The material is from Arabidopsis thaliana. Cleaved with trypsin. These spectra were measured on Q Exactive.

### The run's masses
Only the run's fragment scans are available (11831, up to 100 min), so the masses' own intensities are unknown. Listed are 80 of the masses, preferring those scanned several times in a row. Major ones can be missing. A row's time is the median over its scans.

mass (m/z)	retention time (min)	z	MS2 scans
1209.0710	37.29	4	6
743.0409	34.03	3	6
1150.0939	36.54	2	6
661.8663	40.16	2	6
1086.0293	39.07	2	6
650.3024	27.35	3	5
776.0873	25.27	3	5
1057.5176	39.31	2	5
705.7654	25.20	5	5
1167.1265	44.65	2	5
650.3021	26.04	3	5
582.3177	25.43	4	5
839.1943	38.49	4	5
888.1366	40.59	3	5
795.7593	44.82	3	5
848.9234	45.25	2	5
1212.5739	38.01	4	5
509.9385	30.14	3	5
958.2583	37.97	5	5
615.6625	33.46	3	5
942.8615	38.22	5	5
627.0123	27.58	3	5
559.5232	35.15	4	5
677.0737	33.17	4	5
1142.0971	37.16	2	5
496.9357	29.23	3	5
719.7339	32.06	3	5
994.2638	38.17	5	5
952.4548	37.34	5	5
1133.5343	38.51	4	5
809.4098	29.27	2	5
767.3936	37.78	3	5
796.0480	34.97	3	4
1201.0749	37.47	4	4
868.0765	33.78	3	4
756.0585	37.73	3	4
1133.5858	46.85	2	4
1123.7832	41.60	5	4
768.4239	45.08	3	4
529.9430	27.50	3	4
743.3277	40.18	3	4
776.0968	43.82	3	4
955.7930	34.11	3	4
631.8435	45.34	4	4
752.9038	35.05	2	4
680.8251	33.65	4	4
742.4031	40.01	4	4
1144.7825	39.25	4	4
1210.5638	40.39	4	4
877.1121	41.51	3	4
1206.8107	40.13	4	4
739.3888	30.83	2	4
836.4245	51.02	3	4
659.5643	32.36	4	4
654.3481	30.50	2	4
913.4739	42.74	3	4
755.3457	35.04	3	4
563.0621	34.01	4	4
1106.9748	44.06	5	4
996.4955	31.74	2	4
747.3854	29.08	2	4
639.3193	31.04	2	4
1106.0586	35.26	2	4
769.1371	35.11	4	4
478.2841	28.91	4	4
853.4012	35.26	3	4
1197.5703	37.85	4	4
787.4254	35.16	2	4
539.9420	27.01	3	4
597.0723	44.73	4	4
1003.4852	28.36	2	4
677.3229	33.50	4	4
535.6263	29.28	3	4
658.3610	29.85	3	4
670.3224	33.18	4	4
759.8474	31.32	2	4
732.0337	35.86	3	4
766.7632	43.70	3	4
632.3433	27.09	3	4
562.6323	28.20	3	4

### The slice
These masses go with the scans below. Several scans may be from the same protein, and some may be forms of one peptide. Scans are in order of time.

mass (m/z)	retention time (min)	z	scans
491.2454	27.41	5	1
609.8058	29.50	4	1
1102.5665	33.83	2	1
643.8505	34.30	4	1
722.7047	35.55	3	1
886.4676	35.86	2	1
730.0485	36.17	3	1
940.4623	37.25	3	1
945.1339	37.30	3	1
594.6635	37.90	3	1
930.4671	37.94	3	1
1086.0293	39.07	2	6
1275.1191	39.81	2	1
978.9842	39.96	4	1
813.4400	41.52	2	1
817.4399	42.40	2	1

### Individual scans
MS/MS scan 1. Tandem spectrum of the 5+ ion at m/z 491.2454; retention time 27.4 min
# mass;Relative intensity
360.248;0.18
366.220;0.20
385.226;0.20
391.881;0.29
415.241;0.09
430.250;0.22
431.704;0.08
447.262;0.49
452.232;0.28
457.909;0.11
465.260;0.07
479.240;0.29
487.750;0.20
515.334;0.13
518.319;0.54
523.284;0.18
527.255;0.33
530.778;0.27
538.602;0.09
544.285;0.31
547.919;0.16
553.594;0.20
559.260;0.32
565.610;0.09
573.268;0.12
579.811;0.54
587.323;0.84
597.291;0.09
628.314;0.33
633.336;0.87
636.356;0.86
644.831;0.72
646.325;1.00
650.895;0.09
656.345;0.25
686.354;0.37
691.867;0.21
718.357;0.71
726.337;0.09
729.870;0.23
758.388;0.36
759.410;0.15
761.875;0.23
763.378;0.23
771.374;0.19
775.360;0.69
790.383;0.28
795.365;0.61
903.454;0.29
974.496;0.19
Peak annotations:
391.881,y11+++
430.250,y4-NH3
447.262,y4
479.240,y13+++
527.255,y15+++
530.778,y10++
587.323,y11++
628.314,b6-H2O
633.336,y6
644.831,y12++
646.325,b6
686.354,y13-CH4SO++
718.357,y13++
729.870,y14-CH4SO++
758.388,y15-CH4SO++
759.410,b7
761.875,y14++
790.383,y15++
Assignment: TDKPFGINGSM(+15.99)DLRDGVDASGRK
Probability: 0.90
Next best: none in contention
From: Photosystem II 10 kDa polypeptide, chloroplastic (PSBR, P27202)

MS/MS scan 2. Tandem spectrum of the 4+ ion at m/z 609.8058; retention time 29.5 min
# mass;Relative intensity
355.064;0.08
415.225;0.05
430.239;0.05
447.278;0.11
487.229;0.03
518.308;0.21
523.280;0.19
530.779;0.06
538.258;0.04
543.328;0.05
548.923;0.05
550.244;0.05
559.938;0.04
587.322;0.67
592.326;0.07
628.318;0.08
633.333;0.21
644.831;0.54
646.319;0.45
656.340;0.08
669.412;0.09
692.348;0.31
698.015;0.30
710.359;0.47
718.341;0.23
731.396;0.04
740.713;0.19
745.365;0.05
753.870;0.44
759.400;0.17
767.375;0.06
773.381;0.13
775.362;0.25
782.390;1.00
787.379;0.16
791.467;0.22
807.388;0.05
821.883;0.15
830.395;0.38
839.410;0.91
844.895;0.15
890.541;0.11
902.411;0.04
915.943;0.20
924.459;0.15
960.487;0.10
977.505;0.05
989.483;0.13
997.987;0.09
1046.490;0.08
Relative to scan 1, the neutral mass is about 16.00 Da lighter. Recurring here: scan 1's b6, b7, y6, y10++, y11++ and y12++. Shifted by that mass, divided by the ion's charge: that scan's y13++ to 710.359, y14++ to 753.870, y15++ to 782.390.
Peak annotations:
430.239,y4-NH3
518.308,y5
530.779,y10++
559.938,y16+++
587.322,y11++
628.318,b6-H2O
633.333,y6
644.831,y12++
646.319,b6
698.015,y20+++
710.359,y13++
740.713,y21+++
745.365,y14-NH3++
753.870,y14++
759.400,b7
773.381,y15-H2O++
782.390,y15++
830.395,y16-H2O++
839.410,y16++
915.943,y18-NH3++
924.459,y18++
989.483,y19-NH3++
997.987,y19++
Assignment: TDKPFGINGSMDLRDGVDASGRK
Probability: 0.99
Next best: none in contention
From: Photosystem II 10 kDa polypeptide, chloroplastic (PSBR, P27202)

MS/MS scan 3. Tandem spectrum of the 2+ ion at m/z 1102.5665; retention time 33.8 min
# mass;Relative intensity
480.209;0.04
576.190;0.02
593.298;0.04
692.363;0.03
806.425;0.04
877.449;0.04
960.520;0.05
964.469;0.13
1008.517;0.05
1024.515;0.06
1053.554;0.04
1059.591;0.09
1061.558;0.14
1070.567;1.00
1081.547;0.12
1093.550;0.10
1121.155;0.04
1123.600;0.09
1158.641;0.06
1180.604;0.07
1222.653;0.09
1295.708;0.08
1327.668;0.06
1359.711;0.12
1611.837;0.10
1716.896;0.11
Peak annotations:
480.209,y4
593.298,y5
692.363,y6
806.425,b14++
877.449,y8
960.520,y9-CH4SO
964.469,b8-H2O
1008.517,y17++
1024.515,y9
1053.554,a9
1059.591,y10-CH4SO
1070.567,parent-CH4SO++
1081.547,b9
1093.550,parent-H2O++
1123.600,y10
1180.604,b10
1222.653,y11
1295.708,y12-CH4SO
1327.668,b11
1359.711,y12
1611.837,b14
1716.896,y15
Assignment: TSWLDNKHVVFGQVIEGM(+15.99)K
Probability: 0.99
Next best: none in contention
From: Peptidyl-prolyl cis-trans isomerase CYP20-3, chloroplastic (CYP20-3, P34791)

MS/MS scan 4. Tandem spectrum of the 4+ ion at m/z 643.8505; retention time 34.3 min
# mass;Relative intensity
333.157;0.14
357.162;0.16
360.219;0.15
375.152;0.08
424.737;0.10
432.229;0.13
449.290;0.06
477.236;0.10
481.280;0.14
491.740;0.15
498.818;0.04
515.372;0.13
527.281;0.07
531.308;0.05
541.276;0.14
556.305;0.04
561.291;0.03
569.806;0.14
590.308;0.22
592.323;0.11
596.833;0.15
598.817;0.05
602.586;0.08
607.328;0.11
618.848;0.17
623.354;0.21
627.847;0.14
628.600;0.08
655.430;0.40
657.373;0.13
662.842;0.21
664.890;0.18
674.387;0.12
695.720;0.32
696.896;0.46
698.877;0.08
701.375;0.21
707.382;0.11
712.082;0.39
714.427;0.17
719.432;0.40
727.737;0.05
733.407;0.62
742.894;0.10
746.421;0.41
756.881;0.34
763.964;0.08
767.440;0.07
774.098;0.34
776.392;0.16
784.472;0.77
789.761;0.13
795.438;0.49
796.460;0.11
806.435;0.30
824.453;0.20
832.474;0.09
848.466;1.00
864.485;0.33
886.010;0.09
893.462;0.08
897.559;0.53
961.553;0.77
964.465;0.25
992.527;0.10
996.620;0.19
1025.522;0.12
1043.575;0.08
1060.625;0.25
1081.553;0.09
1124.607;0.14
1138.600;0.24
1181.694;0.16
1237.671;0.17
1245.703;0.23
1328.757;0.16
Compared with scan 3, this peptide measures about 368.25 Da heavier. Recurring here: scan 3's b9. Moved by the same mass: that scan's y4 to 848.466 (y7 here), y5 to 961.553 (y8 here), y6 to 1060.625 (y9 here), y8 to 1245.703 (y11 here).
Peak annotations:
333.157,int. FGQ
357.162,b3-H2O
360.219,y6++
424.737,y7++
481.280,y8++
491.740,b8++
515.372,y4
541.276,b9++
596.833,y20++++
623.354,y11++
627.847,parent-CH4SO++++
655.430,y6-CH4SO
657.373,y17+++
664.890,y12-CH4SO++
695.720,y18+++
696.896,y12++
714.427,y13-CH4SO++
719.432,y6
733.407,y19+++
746.421,y13++
756.881,b13++
784.472,y7-CH4SO
795.438,y20+++
824.453,y21+++
848.466,y7
864.485,y15++
897.559,y8-CH4SO
961.553,y8
964.465,b8-H2O
996.620,y9-CH4SO
1043.575,y9-NH3
1060.625,y9
1081.553,b9
1245.703,y11
Assignment: TSWLDNKHVVFGQVIEGM(+15.99)KLVR
Probability: 0.99
Next best: none in contention
From: Peptidyl-prolyl cis-trans isomerase CYP20-3, chloroplastic (CYP20-3, P34791)

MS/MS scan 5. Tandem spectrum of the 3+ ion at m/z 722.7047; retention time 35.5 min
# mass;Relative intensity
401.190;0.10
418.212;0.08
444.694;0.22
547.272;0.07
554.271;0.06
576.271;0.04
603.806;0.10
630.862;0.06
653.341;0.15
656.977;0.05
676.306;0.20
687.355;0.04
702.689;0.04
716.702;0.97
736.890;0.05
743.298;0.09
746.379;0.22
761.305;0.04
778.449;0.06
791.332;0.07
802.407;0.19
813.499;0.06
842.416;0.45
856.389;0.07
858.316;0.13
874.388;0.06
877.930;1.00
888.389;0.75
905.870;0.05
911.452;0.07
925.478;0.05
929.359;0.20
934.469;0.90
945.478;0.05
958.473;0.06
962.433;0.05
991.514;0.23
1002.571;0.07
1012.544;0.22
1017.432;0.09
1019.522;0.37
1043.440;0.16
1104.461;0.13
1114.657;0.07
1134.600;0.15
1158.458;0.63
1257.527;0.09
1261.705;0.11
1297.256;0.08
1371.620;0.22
Peak annotations:
401.190,y3-NH3
444.694,y7++
547.272,y4
630.862,b13-H2O++
676.306,y5
716.702,parent-H2O+++
736.890,b15-H2O++
778.449,b8-NH3
791.332,y6
842.416,y15++
877.930,y16++
888.389,y7
925.478,y17-H2O++
934.469,y17++
1017.432,y8
1019.522,y19++
1104.461,y9
1257.527,y11-NH3
1261.705,b13-NH3
1371.620,y12
Assignment: QGLLAGRVPGLSEPDEEGWR
Probability: 0.99
Next best: none in contention
From: PsbP domain-containing protein 4, chloroplastic (PPD4, O49292)

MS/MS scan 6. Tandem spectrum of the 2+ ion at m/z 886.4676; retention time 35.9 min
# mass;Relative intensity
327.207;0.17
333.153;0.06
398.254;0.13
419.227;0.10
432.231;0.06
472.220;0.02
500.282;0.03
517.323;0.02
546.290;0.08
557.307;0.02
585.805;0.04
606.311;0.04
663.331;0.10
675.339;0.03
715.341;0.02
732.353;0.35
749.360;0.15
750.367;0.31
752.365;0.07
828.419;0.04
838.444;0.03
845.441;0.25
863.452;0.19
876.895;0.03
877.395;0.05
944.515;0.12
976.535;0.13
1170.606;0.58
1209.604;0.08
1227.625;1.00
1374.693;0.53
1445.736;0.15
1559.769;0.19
Peak annotations:
327.207,b3
546.290,y5
585.805,y11++
675.339,y6
732.353,y7
828.419,b8
845.441,y8
944.515,y9
1170.606,y11
1209.604,b12-NH3
1227.625,y12
1374.693,y13
1445.736,y14
1559.769,y15
Assignment: VINAFGPEVIGENVEGK
Probability: 0.99
Next best: none in contention
From: PsbP domain-containing protein 4, chloroplastic (PPD4, O49292)

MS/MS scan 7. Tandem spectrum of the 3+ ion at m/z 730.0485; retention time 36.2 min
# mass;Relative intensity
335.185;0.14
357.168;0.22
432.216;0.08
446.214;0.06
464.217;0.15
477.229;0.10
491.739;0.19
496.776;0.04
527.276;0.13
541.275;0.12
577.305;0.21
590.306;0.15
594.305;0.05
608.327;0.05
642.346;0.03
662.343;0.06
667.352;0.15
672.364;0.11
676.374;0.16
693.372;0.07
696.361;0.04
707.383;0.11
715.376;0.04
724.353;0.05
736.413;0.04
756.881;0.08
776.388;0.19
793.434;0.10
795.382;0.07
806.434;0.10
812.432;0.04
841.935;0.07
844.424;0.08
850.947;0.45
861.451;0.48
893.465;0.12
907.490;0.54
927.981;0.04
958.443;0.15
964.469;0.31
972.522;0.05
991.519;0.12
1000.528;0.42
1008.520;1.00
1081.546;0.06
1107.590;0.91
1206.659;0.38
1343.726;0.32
Compared with scan 3, the neutral mass is about 15.99 Da lighter. The peaks in common include that scan's b9. Shifted by that mass: that scan's y4 to 464.217, y5 to 577.305, y6 to 676.374, y8 to 861.451, y9 to 1008.520.
Peak annotations:
446.214,y4-H2O
464.217,y4
491.739,b8++
541.275,b9++
577.305,y5
667.352,y17+++
672.364,y12++
676.374,y6
696.361,y18+++
736.413,y13++
756.881,b13++
793.434,y14++
841.935,y15-H2O++
844.424,y8-NH3
850.947,y15++
861.451,y8
907.490,y16++
964.469,b8-H2O
991.519,y17-H2O++
1000.528,y17++
1008.520,y9
1081.546,b9
1107.590,y10
1206.659,y11
1343.726,y12
Assignment: TSWLDNKHVVFGQVIEGMK
Probability: 0.99
Next best: none in contention
From: Peptidyl-prolyl cis-trans isomerase CYP20-3, chloroplastic (CYP20-3, P34791)

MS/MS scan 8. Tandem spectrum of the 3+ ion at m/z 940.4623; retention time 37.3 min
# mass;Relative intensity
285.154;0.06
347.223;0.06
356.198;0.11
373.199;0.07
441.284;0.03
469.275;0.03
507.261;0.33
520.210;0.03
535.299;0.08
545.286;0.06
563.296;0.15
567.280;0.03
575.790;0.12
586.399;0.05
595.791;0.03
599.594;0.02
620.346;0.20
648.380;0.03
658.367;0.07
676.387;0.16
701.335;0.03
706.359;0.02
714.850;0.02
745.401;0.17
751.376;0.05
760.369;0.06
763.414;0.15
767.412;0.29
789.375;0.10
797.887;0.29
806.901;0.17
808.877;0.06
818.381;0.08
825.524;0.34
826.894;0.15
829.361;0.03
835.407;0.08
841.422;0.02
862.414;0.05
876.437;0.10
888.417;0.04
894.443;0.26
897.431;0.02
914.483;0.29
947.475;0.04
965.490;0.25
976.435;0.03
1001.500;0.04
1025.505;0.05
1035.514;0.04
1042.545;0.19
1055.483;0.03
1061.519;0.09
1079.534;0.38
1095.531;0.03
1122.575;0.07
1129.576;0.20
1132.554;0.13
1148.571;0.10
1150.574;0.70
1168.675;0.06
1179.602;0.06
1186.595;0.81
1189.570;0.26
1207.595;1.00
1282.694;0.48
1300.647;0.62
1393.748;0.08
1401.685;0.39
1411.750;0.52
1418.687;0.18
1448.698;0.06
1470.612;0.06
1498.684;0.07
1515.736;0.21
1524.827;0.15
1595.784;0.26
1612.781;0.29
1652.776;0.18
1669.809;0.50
Peak annotations:
373.199,b8-H2O++
507.261,y4
535.299,a6
545.286,b6-H2O
563.296,b6
567.280,b12-NH3++
575.790,b12++
595.791,b13-NH3++
620.346,y5
658.367,b7-H2O
676.387,b7
745.401,b8-H2O
751.376,b16-H2O++
760.369,b16++
763.414,b8
767.412,y6
797.887,y14-H2O++
806.901,y14++
808.877,b17-NH3++
826.894,y15-NH3++
835.407,y15++
862.414,y16-NH3++
876.437,b9-H2O
894.443,b9
914.483,y7
947.475,b10-H2O
965.490,b10
1025.505,y8-NH3
1042.545,y8
1061.519,b11-H2O
1079.534,b11
1122.575,a12
1129.576,y9
1132.554,b12-H2O
1150.574,b12
1179.602,a13
1186.595,y10
1189.570,b13-H2O
1207.595,b13
1300.647,y11
1401.685,y12
1418.687,b15
1515.736,y13
1612.781,y14
1652.776,y15-NH3
1669.809,y15
Assignment: HTGPGILSMANAGPNTNGSQFFIC(+57.02)TVK
Probability: 0.99
Next best: none in contention
From: Peptidyl-prolyl cis-trans isomerase CYP20-3, chloroplastic (CYP20-3, P34791)

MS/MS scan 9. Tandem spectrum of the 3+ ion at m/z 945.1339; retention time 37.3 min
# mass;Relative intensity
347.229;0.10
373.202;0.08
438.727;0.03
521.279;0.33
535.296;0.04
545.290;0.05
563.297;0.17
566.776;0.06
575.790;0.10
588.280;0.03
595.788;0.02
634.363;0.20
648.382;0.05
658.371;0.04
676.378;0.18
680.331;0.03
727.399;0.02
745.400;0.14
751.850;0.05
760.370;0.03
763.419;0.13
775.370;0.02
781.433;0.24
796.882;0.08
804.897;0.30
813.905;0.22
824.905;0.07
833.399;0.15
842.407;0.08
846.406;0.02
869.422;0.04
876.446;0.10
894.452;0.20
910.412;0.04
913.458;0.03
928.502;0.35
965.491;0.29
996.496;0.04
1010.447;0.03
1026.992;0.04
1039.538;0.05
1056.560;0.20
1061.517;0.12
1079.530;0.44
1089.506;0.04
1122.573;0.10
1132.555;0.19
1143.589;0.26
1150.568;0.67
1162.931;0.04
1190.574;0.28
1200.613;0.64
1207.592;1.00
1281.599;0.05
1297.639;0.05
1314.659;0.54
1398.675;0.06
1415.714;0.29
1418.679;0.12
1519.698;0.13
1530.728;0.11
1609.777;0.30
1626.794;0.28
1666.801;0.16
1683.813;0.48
Against scan 8, the neutral mass is about 14.01 Da heavier. The peaks in common include that scan's b9, b10, b11, b12, b12++, b13, b15 and b16++. Shifted by that mass: that scan's y4 to 521.279, y5 to 634.363, y6 to 781.433, y7 to 928.502, y8 to 1056.560.
Peak annotations:
347.229,y3
373.202,b8-H2O++
438.727,b9-H2O++
521.279,y4
545.290,b6-H2O
563.297,b6
566.776,b12-H2O++
575.790,b12++
595.788,b13-NH3++
634.363,y5
648.382,a7
658.371,b7-H2O
676.378,b7
745.400,b8-H2O
751.850,b16-NH3++
760.370,b16++
763.419,b8
781.433,y6
804.897,y14-H2O++
813.905,y14++
833.399,y15-H2O++
842.407,y15++
869.422,y16-NH3++
876.446,b9-H2O
894.452,b9
928.502,y7
965.491,b10
1026.992,b21++
1039.538,y8-NH3
1056.560,y8
1061.517,b11-H2O
1079.530,b11
1122.573,a12
1132.555,b12-H2O
1143.589,y9
1150.568,b12
1190.574,b13-NH3
1200.613,y10
1207.592,b13
1297.639,y11-NH3
1314.659,y11
1398.675,y12-NH3
1415.714,y12
1418.679,b15
1609.777,y14-NH3
1626.794,y14
1666.801,y15-NH3
1683.813,y15
Assignment: HTGPGILSMANAGPNTNGSQFFIC(+71.04)TVK
Probability: 0.90
Next best: none in contention
From: Peptidyl-prolyl cis-trans isomerase CYP20-3, chloroplastic (CYP20-3, P34791)

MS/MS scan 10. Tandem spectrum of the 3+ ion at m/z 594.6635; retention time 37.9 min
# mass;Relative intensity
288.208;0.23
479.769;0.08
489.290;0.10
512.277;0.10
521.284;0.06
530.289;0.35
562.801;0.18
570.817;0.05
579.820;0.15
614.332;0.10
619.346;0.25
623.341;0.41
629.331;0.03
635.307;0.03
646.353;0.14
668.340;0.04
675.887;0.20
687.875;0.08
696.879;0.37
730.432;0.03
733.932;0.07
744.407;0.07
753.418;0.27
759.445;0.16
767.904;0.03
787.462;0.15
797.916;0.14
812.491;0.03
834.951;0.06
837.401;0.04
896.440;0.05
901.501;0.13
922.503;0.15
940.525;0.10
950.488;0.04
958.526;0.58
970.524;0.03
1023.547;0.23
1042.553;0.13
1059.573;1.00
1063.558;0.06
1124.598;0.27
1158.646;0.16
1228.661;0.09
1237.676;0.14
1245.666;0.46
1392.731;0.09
Peak annotations:
479.769,y8++
489.290,y3
521.284,y9-H2O++
530.289,y9++
570.817,y10-H2O++
579.820,y10++
614.332,y11-H2O++
623.341,y11++
687.875,y12-H2O++
696.879,y12++
730.432,y5
744.407,y13-H2O++
753.418,y13++
787.462,y6
834.951,y14++
901.501,y7
958.526,y8
1042.553,y9-NH3
1059.573,y9
1158.646,y10
1228.661,y11-NH3
1245.666,y11
1392.731,y12
Assignment: LYLFSVTGNGLQWKR
Probability: 0.99
Next best: none in contention
From: PsbP domain-containing protein 4, chloroplastic (PPD4, O49292)

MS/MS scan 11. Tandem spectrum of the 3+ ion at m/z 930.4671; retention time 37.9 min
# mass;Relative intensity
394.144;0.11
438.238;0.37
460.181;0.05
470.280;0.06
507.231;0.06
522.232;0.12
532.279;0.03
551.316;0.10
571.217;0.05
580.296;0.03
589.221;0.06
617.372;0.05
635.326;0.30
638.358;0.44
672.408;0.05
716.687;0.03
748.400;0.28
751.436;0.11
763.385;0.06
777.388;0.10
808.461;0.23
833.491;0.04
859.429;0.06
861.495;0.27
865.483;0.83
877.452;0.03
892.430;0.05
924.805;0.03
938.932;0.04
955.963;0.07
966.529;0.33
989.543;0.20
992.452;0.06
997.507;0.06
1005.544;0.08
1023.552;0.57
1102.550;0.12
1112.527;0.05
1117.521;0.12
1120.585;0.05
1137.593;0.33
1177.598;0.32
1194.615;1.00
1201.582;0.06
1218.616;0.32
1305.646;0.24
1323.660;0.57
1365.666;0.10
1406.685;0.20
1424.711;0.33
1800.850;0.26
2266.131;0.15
Peak annotations:
394.144,int. DFM
438.238,y4
507.231,int. DFMI
551.316,y5
617.372,b5
638.358,y6
748.400,b6
751.436,y7
777.388,y16-H2O++
808.461,y8
861.495,b7
865.483,y9
924.805,parent-NH3+++
955.963,y20-H2O++
966.529,y10
989.543,b8
1005.544,y11-H2O
1023.552,y11
1137.593,y12
1177.598,y13-NH3
1194.615,y13
1201.582,b11-NH3
1218.616,b11
1305.646,y14-H2O
1323.660,y14
1406.685,y15-H2O
1424.711,y15
1800.850,y19
Assignment: IIKDFMIQGGDFTEGNGTGGISIYGAK
Probability: 0.99
Next best: none in contention
From: Peptidyl-prolyl cis-trans isomerase CYP20-3, chloroplastic (CYP20-3, P34791)

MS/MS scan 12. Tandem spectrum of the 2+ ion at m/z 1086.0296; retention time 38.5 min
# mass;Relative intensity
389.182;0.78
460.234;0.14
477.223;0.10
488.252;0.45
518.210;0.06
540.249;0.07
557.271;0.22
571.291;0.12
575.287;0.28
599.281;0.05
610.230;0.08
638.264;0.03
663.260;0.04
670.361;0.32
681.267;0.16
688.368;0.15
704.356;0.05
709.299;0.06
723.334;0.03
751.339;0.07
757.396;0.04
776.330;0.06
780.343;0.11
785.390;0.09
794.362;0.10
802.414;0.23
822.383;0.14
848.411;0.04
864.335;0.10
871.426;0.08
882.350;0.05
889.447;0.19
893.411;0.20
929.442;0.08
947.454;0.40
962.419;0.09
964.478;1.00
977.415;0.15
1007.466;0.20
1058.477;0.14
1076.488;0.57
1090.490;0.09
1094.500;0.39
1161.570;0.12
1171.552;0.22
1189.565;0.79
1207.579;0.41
Peak annotations: none
Assignment: not identified

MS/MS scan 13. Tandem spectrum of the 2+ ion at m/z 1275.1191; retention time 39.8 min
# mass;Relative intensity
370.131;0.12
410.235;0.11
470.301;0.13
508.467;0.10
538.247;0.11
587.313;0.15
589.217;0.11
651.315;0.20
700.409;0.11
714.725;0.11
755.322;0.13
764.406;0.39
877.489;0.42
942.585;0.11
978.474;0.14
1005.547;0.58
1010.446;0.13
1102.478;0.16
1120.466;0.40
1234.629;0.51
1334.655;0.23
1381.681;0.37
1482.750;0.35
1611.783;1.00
Peak annotations:
470.301,b4
700.409,b6-CH4SO
764.406,b6
877.489,b7
1005.547,b8
1234.629,b11
1381.681,b12
1482.750,b13
1611.783,b14
Assignment: IIKDFM(+15.99)IQGGDFTEGNGTGGISIY
Probability: 0.90
Next best: none in contention
From: Peptidyl-prolyl cis-trans isomerase CYP20-3, chloroplastic (CYP20-3, P34791)

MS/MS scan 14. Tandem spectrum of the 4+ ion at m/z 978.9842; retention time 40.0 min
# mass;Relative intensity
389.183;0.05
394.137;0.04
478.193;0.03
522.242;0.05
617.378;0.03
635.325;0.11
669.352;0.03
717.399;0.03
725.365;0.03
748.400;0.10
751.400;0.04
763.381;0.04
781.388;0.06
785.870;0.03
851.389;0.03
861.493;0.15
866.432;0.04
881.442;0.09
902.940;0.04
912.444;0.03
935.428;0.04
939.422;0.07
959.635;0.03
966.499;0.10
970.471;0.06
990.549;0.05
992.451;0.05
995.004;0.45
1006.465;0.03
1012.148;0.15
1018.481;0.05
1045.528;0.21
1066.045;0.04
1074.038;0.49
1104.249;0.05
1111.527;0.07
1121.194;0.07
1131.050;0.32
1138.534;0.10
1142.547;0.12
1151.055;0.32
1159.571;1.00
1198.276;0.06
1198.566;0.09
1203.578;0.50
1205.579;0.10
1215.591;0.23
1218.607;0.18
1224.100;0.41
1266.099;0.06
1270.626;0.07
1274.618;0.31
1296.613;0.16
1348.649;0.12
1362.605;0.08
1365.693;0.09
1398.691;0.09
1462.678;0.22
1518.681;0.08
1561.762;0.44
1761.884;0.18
Compared with scan 11, this peptide measures about 1123.53 Da heavier. Shared peaks include that scan's b5, b6, b7 and b11. Moved by the same mass: scan 11's y4 to 1561.762 (y13 here), y6 to 1761.884 (y15 here).
Peak annotations:
522.242,int. KDFM
617.378,b5
725.365,b13-NH3++
748.400,b6
751.400,y6
781.388,y13++
861.493,b7
866.432,y7
881.442,y15++
912.444,b17++
966.499,y17++
995.004,y18++
1045.528,y19++
1074.038,y20++
1111.527,b22-NH3++
1131.050,y21++
1142.547,y9
1151.055,y22-NH3++
1159.571,y22++
1215.591,y23-NH3++
1218.607,b11
1224.100,y23++
1266.099,y24-NH3++
1270.626,y10
1274.618,y24++
1348.649,b12-NH3
1365.693,b12
1398.691,y12
1462.678,y28++
1561.762,y13
1761.884,y15
Assignment: IIKDFMIQGGDFTEGNGTGGISIYGAKFEDENFTLK
Probability: 0.99
Next best: none in contention
From: Peptidyl-prolyl cis-trans isomerase CYP20-3, chloroplastic (CYP20-3, P34791)

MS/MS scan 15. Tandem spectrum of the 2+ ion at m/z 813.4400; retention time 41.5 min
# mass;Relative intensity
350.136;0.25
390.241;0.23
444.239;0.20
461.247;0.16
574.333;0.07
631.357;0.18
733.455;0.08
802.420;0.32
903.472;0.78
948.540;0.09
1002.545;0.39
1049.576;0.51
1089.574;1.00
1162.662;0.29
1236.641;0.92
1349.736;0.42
Against scan 10, this peptide measures about 156.10 Da lighter. Moved by the same mass: scan 10's y5 to 574.333 (y4 here), y6 to 631.357 (y5 here), y8 to 802.420 (y7 here), y9 to 903.472 (y8 here), y10 to 1002.545 (y9 here).
Peak annotations:
390.241,b3
461.247,y3
574.333,y4
631.357,y5
802.420,y7
903.472,y8
1002.545,y9
1089.574,y10
1236.641,y11
1349.736,y12
Assignment: LYLFSVTGNGLQWK
Probability: 0.99
Next best: none in contention
From: PsbP domain-containing protein 4, chloroplastic (PPD4, O49292)

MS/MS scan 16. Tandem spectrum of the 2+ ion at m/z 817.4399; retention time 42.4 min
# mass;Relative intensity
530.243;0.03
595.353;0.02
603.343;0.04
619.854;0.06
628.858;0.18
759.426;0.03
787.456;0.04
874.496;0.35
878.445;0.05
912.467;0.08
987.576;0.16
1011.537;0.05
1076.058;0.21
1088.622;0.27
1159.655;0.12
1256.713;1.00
Peak annotations:
603.343,y5
619.854,y12-H2O++
628.858,y12++
787.456,y7
874.496,y8
987.576,y9
1088.622,y10
1159.655,y11
1256.713,y12
Assignment: DYVPATISALEEVVK
Probability: 0.99
Next best: none in contention
From: (S)-2-hydroxy-acid oxidase (AT9943_LOCUS11023, A0A7G2EKV9) (or a close relative)

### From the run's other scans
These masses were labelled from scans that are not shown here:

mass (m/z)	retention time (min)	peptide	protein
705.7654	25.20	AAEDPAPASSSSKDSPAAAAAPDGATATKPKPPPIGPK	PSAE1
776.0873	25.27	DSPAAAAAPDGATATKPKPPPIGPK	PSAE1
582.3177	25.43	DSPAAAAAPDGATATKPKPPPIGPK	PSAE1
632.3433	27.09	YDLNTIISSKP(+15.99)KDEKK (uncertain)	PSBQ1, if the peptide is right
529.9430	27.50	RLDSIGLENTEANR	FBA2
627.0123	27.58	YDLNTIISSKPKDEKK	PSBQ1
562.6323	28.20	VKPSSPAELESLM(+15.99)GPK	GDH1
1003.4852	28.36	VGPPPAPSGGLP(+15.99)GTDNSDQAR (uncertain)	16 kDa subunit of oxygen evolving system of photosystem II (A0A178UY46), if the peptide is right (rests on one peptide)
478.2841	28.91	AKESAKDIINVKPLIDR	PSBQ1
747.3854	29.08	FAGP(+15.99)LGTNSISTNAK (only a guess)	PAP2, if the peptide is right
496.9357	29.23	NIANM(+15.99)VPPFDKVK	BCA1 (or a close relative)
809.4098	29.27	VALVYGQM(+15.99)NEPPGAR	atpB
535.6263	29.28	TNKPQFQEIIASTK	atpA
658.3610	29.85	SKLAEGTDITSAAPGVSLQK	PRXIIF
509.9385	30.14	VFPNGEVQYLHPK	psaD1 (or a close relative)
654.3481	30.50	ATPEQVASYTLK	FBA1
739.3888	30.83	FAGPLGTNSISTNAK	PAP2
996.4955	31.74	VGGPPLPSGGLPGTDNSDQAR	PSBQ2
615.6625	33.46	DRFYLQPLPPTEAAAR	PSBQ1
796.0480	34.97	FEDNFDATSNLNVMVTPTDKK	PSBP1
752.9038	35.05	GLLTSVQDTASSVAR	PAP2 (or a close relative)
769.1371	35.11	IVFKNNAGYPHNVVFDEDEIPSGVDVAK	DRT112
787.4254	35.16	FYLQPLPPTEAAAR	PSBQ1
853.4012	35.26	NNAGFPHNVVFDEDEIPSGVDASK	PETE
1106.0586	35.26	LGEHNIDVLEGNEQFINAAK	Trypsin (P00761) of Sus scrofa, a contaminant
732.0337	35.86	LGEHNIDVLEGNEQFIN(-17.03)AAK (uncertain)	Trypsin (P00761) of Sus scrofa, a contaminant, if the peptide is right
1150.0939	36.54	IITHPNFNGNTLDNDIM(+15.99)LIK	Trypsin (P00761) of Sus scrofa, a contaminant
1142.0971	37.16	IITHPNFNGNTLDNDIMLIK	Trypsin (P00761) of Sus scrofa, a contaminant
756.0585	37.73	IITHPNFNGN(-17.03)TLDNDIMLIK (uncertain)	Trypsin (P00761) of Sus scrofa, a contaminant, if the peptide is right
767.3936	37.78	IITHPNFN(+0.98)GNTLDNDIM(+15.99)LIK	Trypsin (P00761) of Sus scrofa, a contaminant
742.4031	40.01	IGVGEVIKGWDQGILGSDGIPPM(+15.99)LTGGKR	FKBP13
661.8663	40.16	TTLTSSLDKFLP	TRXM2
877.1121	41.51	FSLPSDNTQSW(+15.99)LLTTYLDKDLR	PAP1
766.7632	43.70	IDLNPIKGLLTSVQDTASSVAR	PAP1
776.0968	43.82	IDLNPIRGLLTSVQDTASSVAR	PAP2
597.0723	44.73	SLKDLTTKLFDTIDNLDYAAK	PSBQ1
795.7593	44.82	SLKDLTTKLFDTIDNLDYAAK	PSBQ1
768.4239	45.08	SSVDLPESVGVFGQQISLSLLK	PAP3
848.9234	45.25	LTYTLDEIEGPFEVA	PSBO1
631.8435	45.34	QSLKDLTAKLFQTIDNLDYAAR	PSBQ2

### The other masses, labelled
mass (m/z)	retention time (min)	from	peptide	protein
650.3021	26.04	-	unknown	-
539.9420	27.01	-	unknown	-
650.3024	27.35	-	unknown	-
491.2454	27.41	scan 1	TDKPFGINGSM(+15.99)DLRDGVDASGRK	PSBR
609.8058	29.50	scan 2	TDKPFGINGSMDLRDGVDASGRK	PSBR
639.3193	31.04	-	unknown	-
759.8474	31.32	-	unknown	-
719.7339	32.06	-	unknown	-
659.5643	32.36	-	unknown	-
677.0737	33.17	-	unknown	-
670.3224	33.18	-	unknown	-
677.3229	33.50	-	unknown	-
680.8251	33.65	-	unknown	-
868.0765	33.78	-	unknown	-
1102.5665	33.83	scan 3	TSWLDNKHVVFGQVIEGM(+15.99)K	CYP20-3
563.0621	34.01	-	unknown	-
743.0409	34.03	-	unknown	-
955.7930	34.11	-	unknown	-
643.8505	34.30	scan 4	TSWLDNKHVVFGQVIEGM(+15.99)KLVR	CYP20-3
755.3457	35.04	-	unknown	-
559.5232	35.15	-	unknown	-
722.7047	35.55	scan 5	QGLLAGRVPGLSEPDEEGWR	PPD4
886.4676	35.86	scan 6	VINAFGPEVIGENVEGK	PPD4
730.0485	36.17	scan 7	TSWLDNKHVVFGQVIEGMK	CYP20-3
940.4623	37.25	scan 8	HTGPGILSMANAGPNTNGSQFFIC(+57.02)TVK	CYP20-3
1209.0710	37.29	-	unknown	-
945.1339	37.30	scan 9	HTGPGILSMANAGPNTNGSQFFIC(+71.04)TVK	CYP20-3
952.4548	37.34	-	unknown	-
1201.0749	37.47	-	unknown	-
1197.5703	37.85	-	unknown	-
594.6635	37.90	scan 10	LYLFSVTGNGLQWKR	PPD4
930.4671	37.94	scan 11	IIKDFMIQGGDFTEGNGTGGISIYGAK	CYP20-3
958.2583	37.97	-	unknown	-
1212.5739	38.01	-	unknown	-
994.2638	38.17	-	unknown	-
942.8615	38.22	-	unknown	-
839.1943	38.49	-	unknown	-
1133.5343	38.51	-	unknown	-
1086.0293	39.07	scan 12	unknown	-
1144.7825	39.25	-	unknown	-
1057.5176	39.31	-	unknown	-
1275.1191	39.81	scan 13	IIKDFM(+15.99)IQGGDFTEGNGTGGISIY	CYP20-3
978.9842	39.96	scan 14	IIKDFMIQGGDFTEGNGTGGISIYGAKFEDENFTLK	CYP20-3
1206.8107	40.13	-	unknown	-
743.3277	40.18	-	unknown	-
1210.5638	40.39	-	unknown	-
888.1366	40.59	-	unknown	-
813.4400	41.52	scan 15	LYLFSVTGNGLQWK	PPD4
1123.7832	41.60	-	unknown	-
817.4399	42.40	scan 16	DYVPATISALEEVVK	(S)-2-hydroxy-acid oxidase (A0A7G2EKV9) (or a close relative)
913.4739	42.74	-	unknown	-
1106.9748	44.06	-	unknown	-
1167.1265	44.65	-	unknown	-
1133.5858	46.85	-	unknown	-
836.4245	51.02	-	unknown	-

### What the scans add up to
- Scans 3, 4, 7, 8, 9, 11, 13 and 14: 6 peptides of Peptidyl-prolyl cis-trans isomerase CYP20-3, chloroplastic (CYP20-3, P34791). These scans cover residues 147-231 of its 260 residues.
- Scans 5, 6, 10 and 15: 4 peptides of PsbP domain-containing protein 4, chloroplastic (PPD4, O49292). These scans cover residues 75-94, 180-196 and 231-245 of its 260 residues.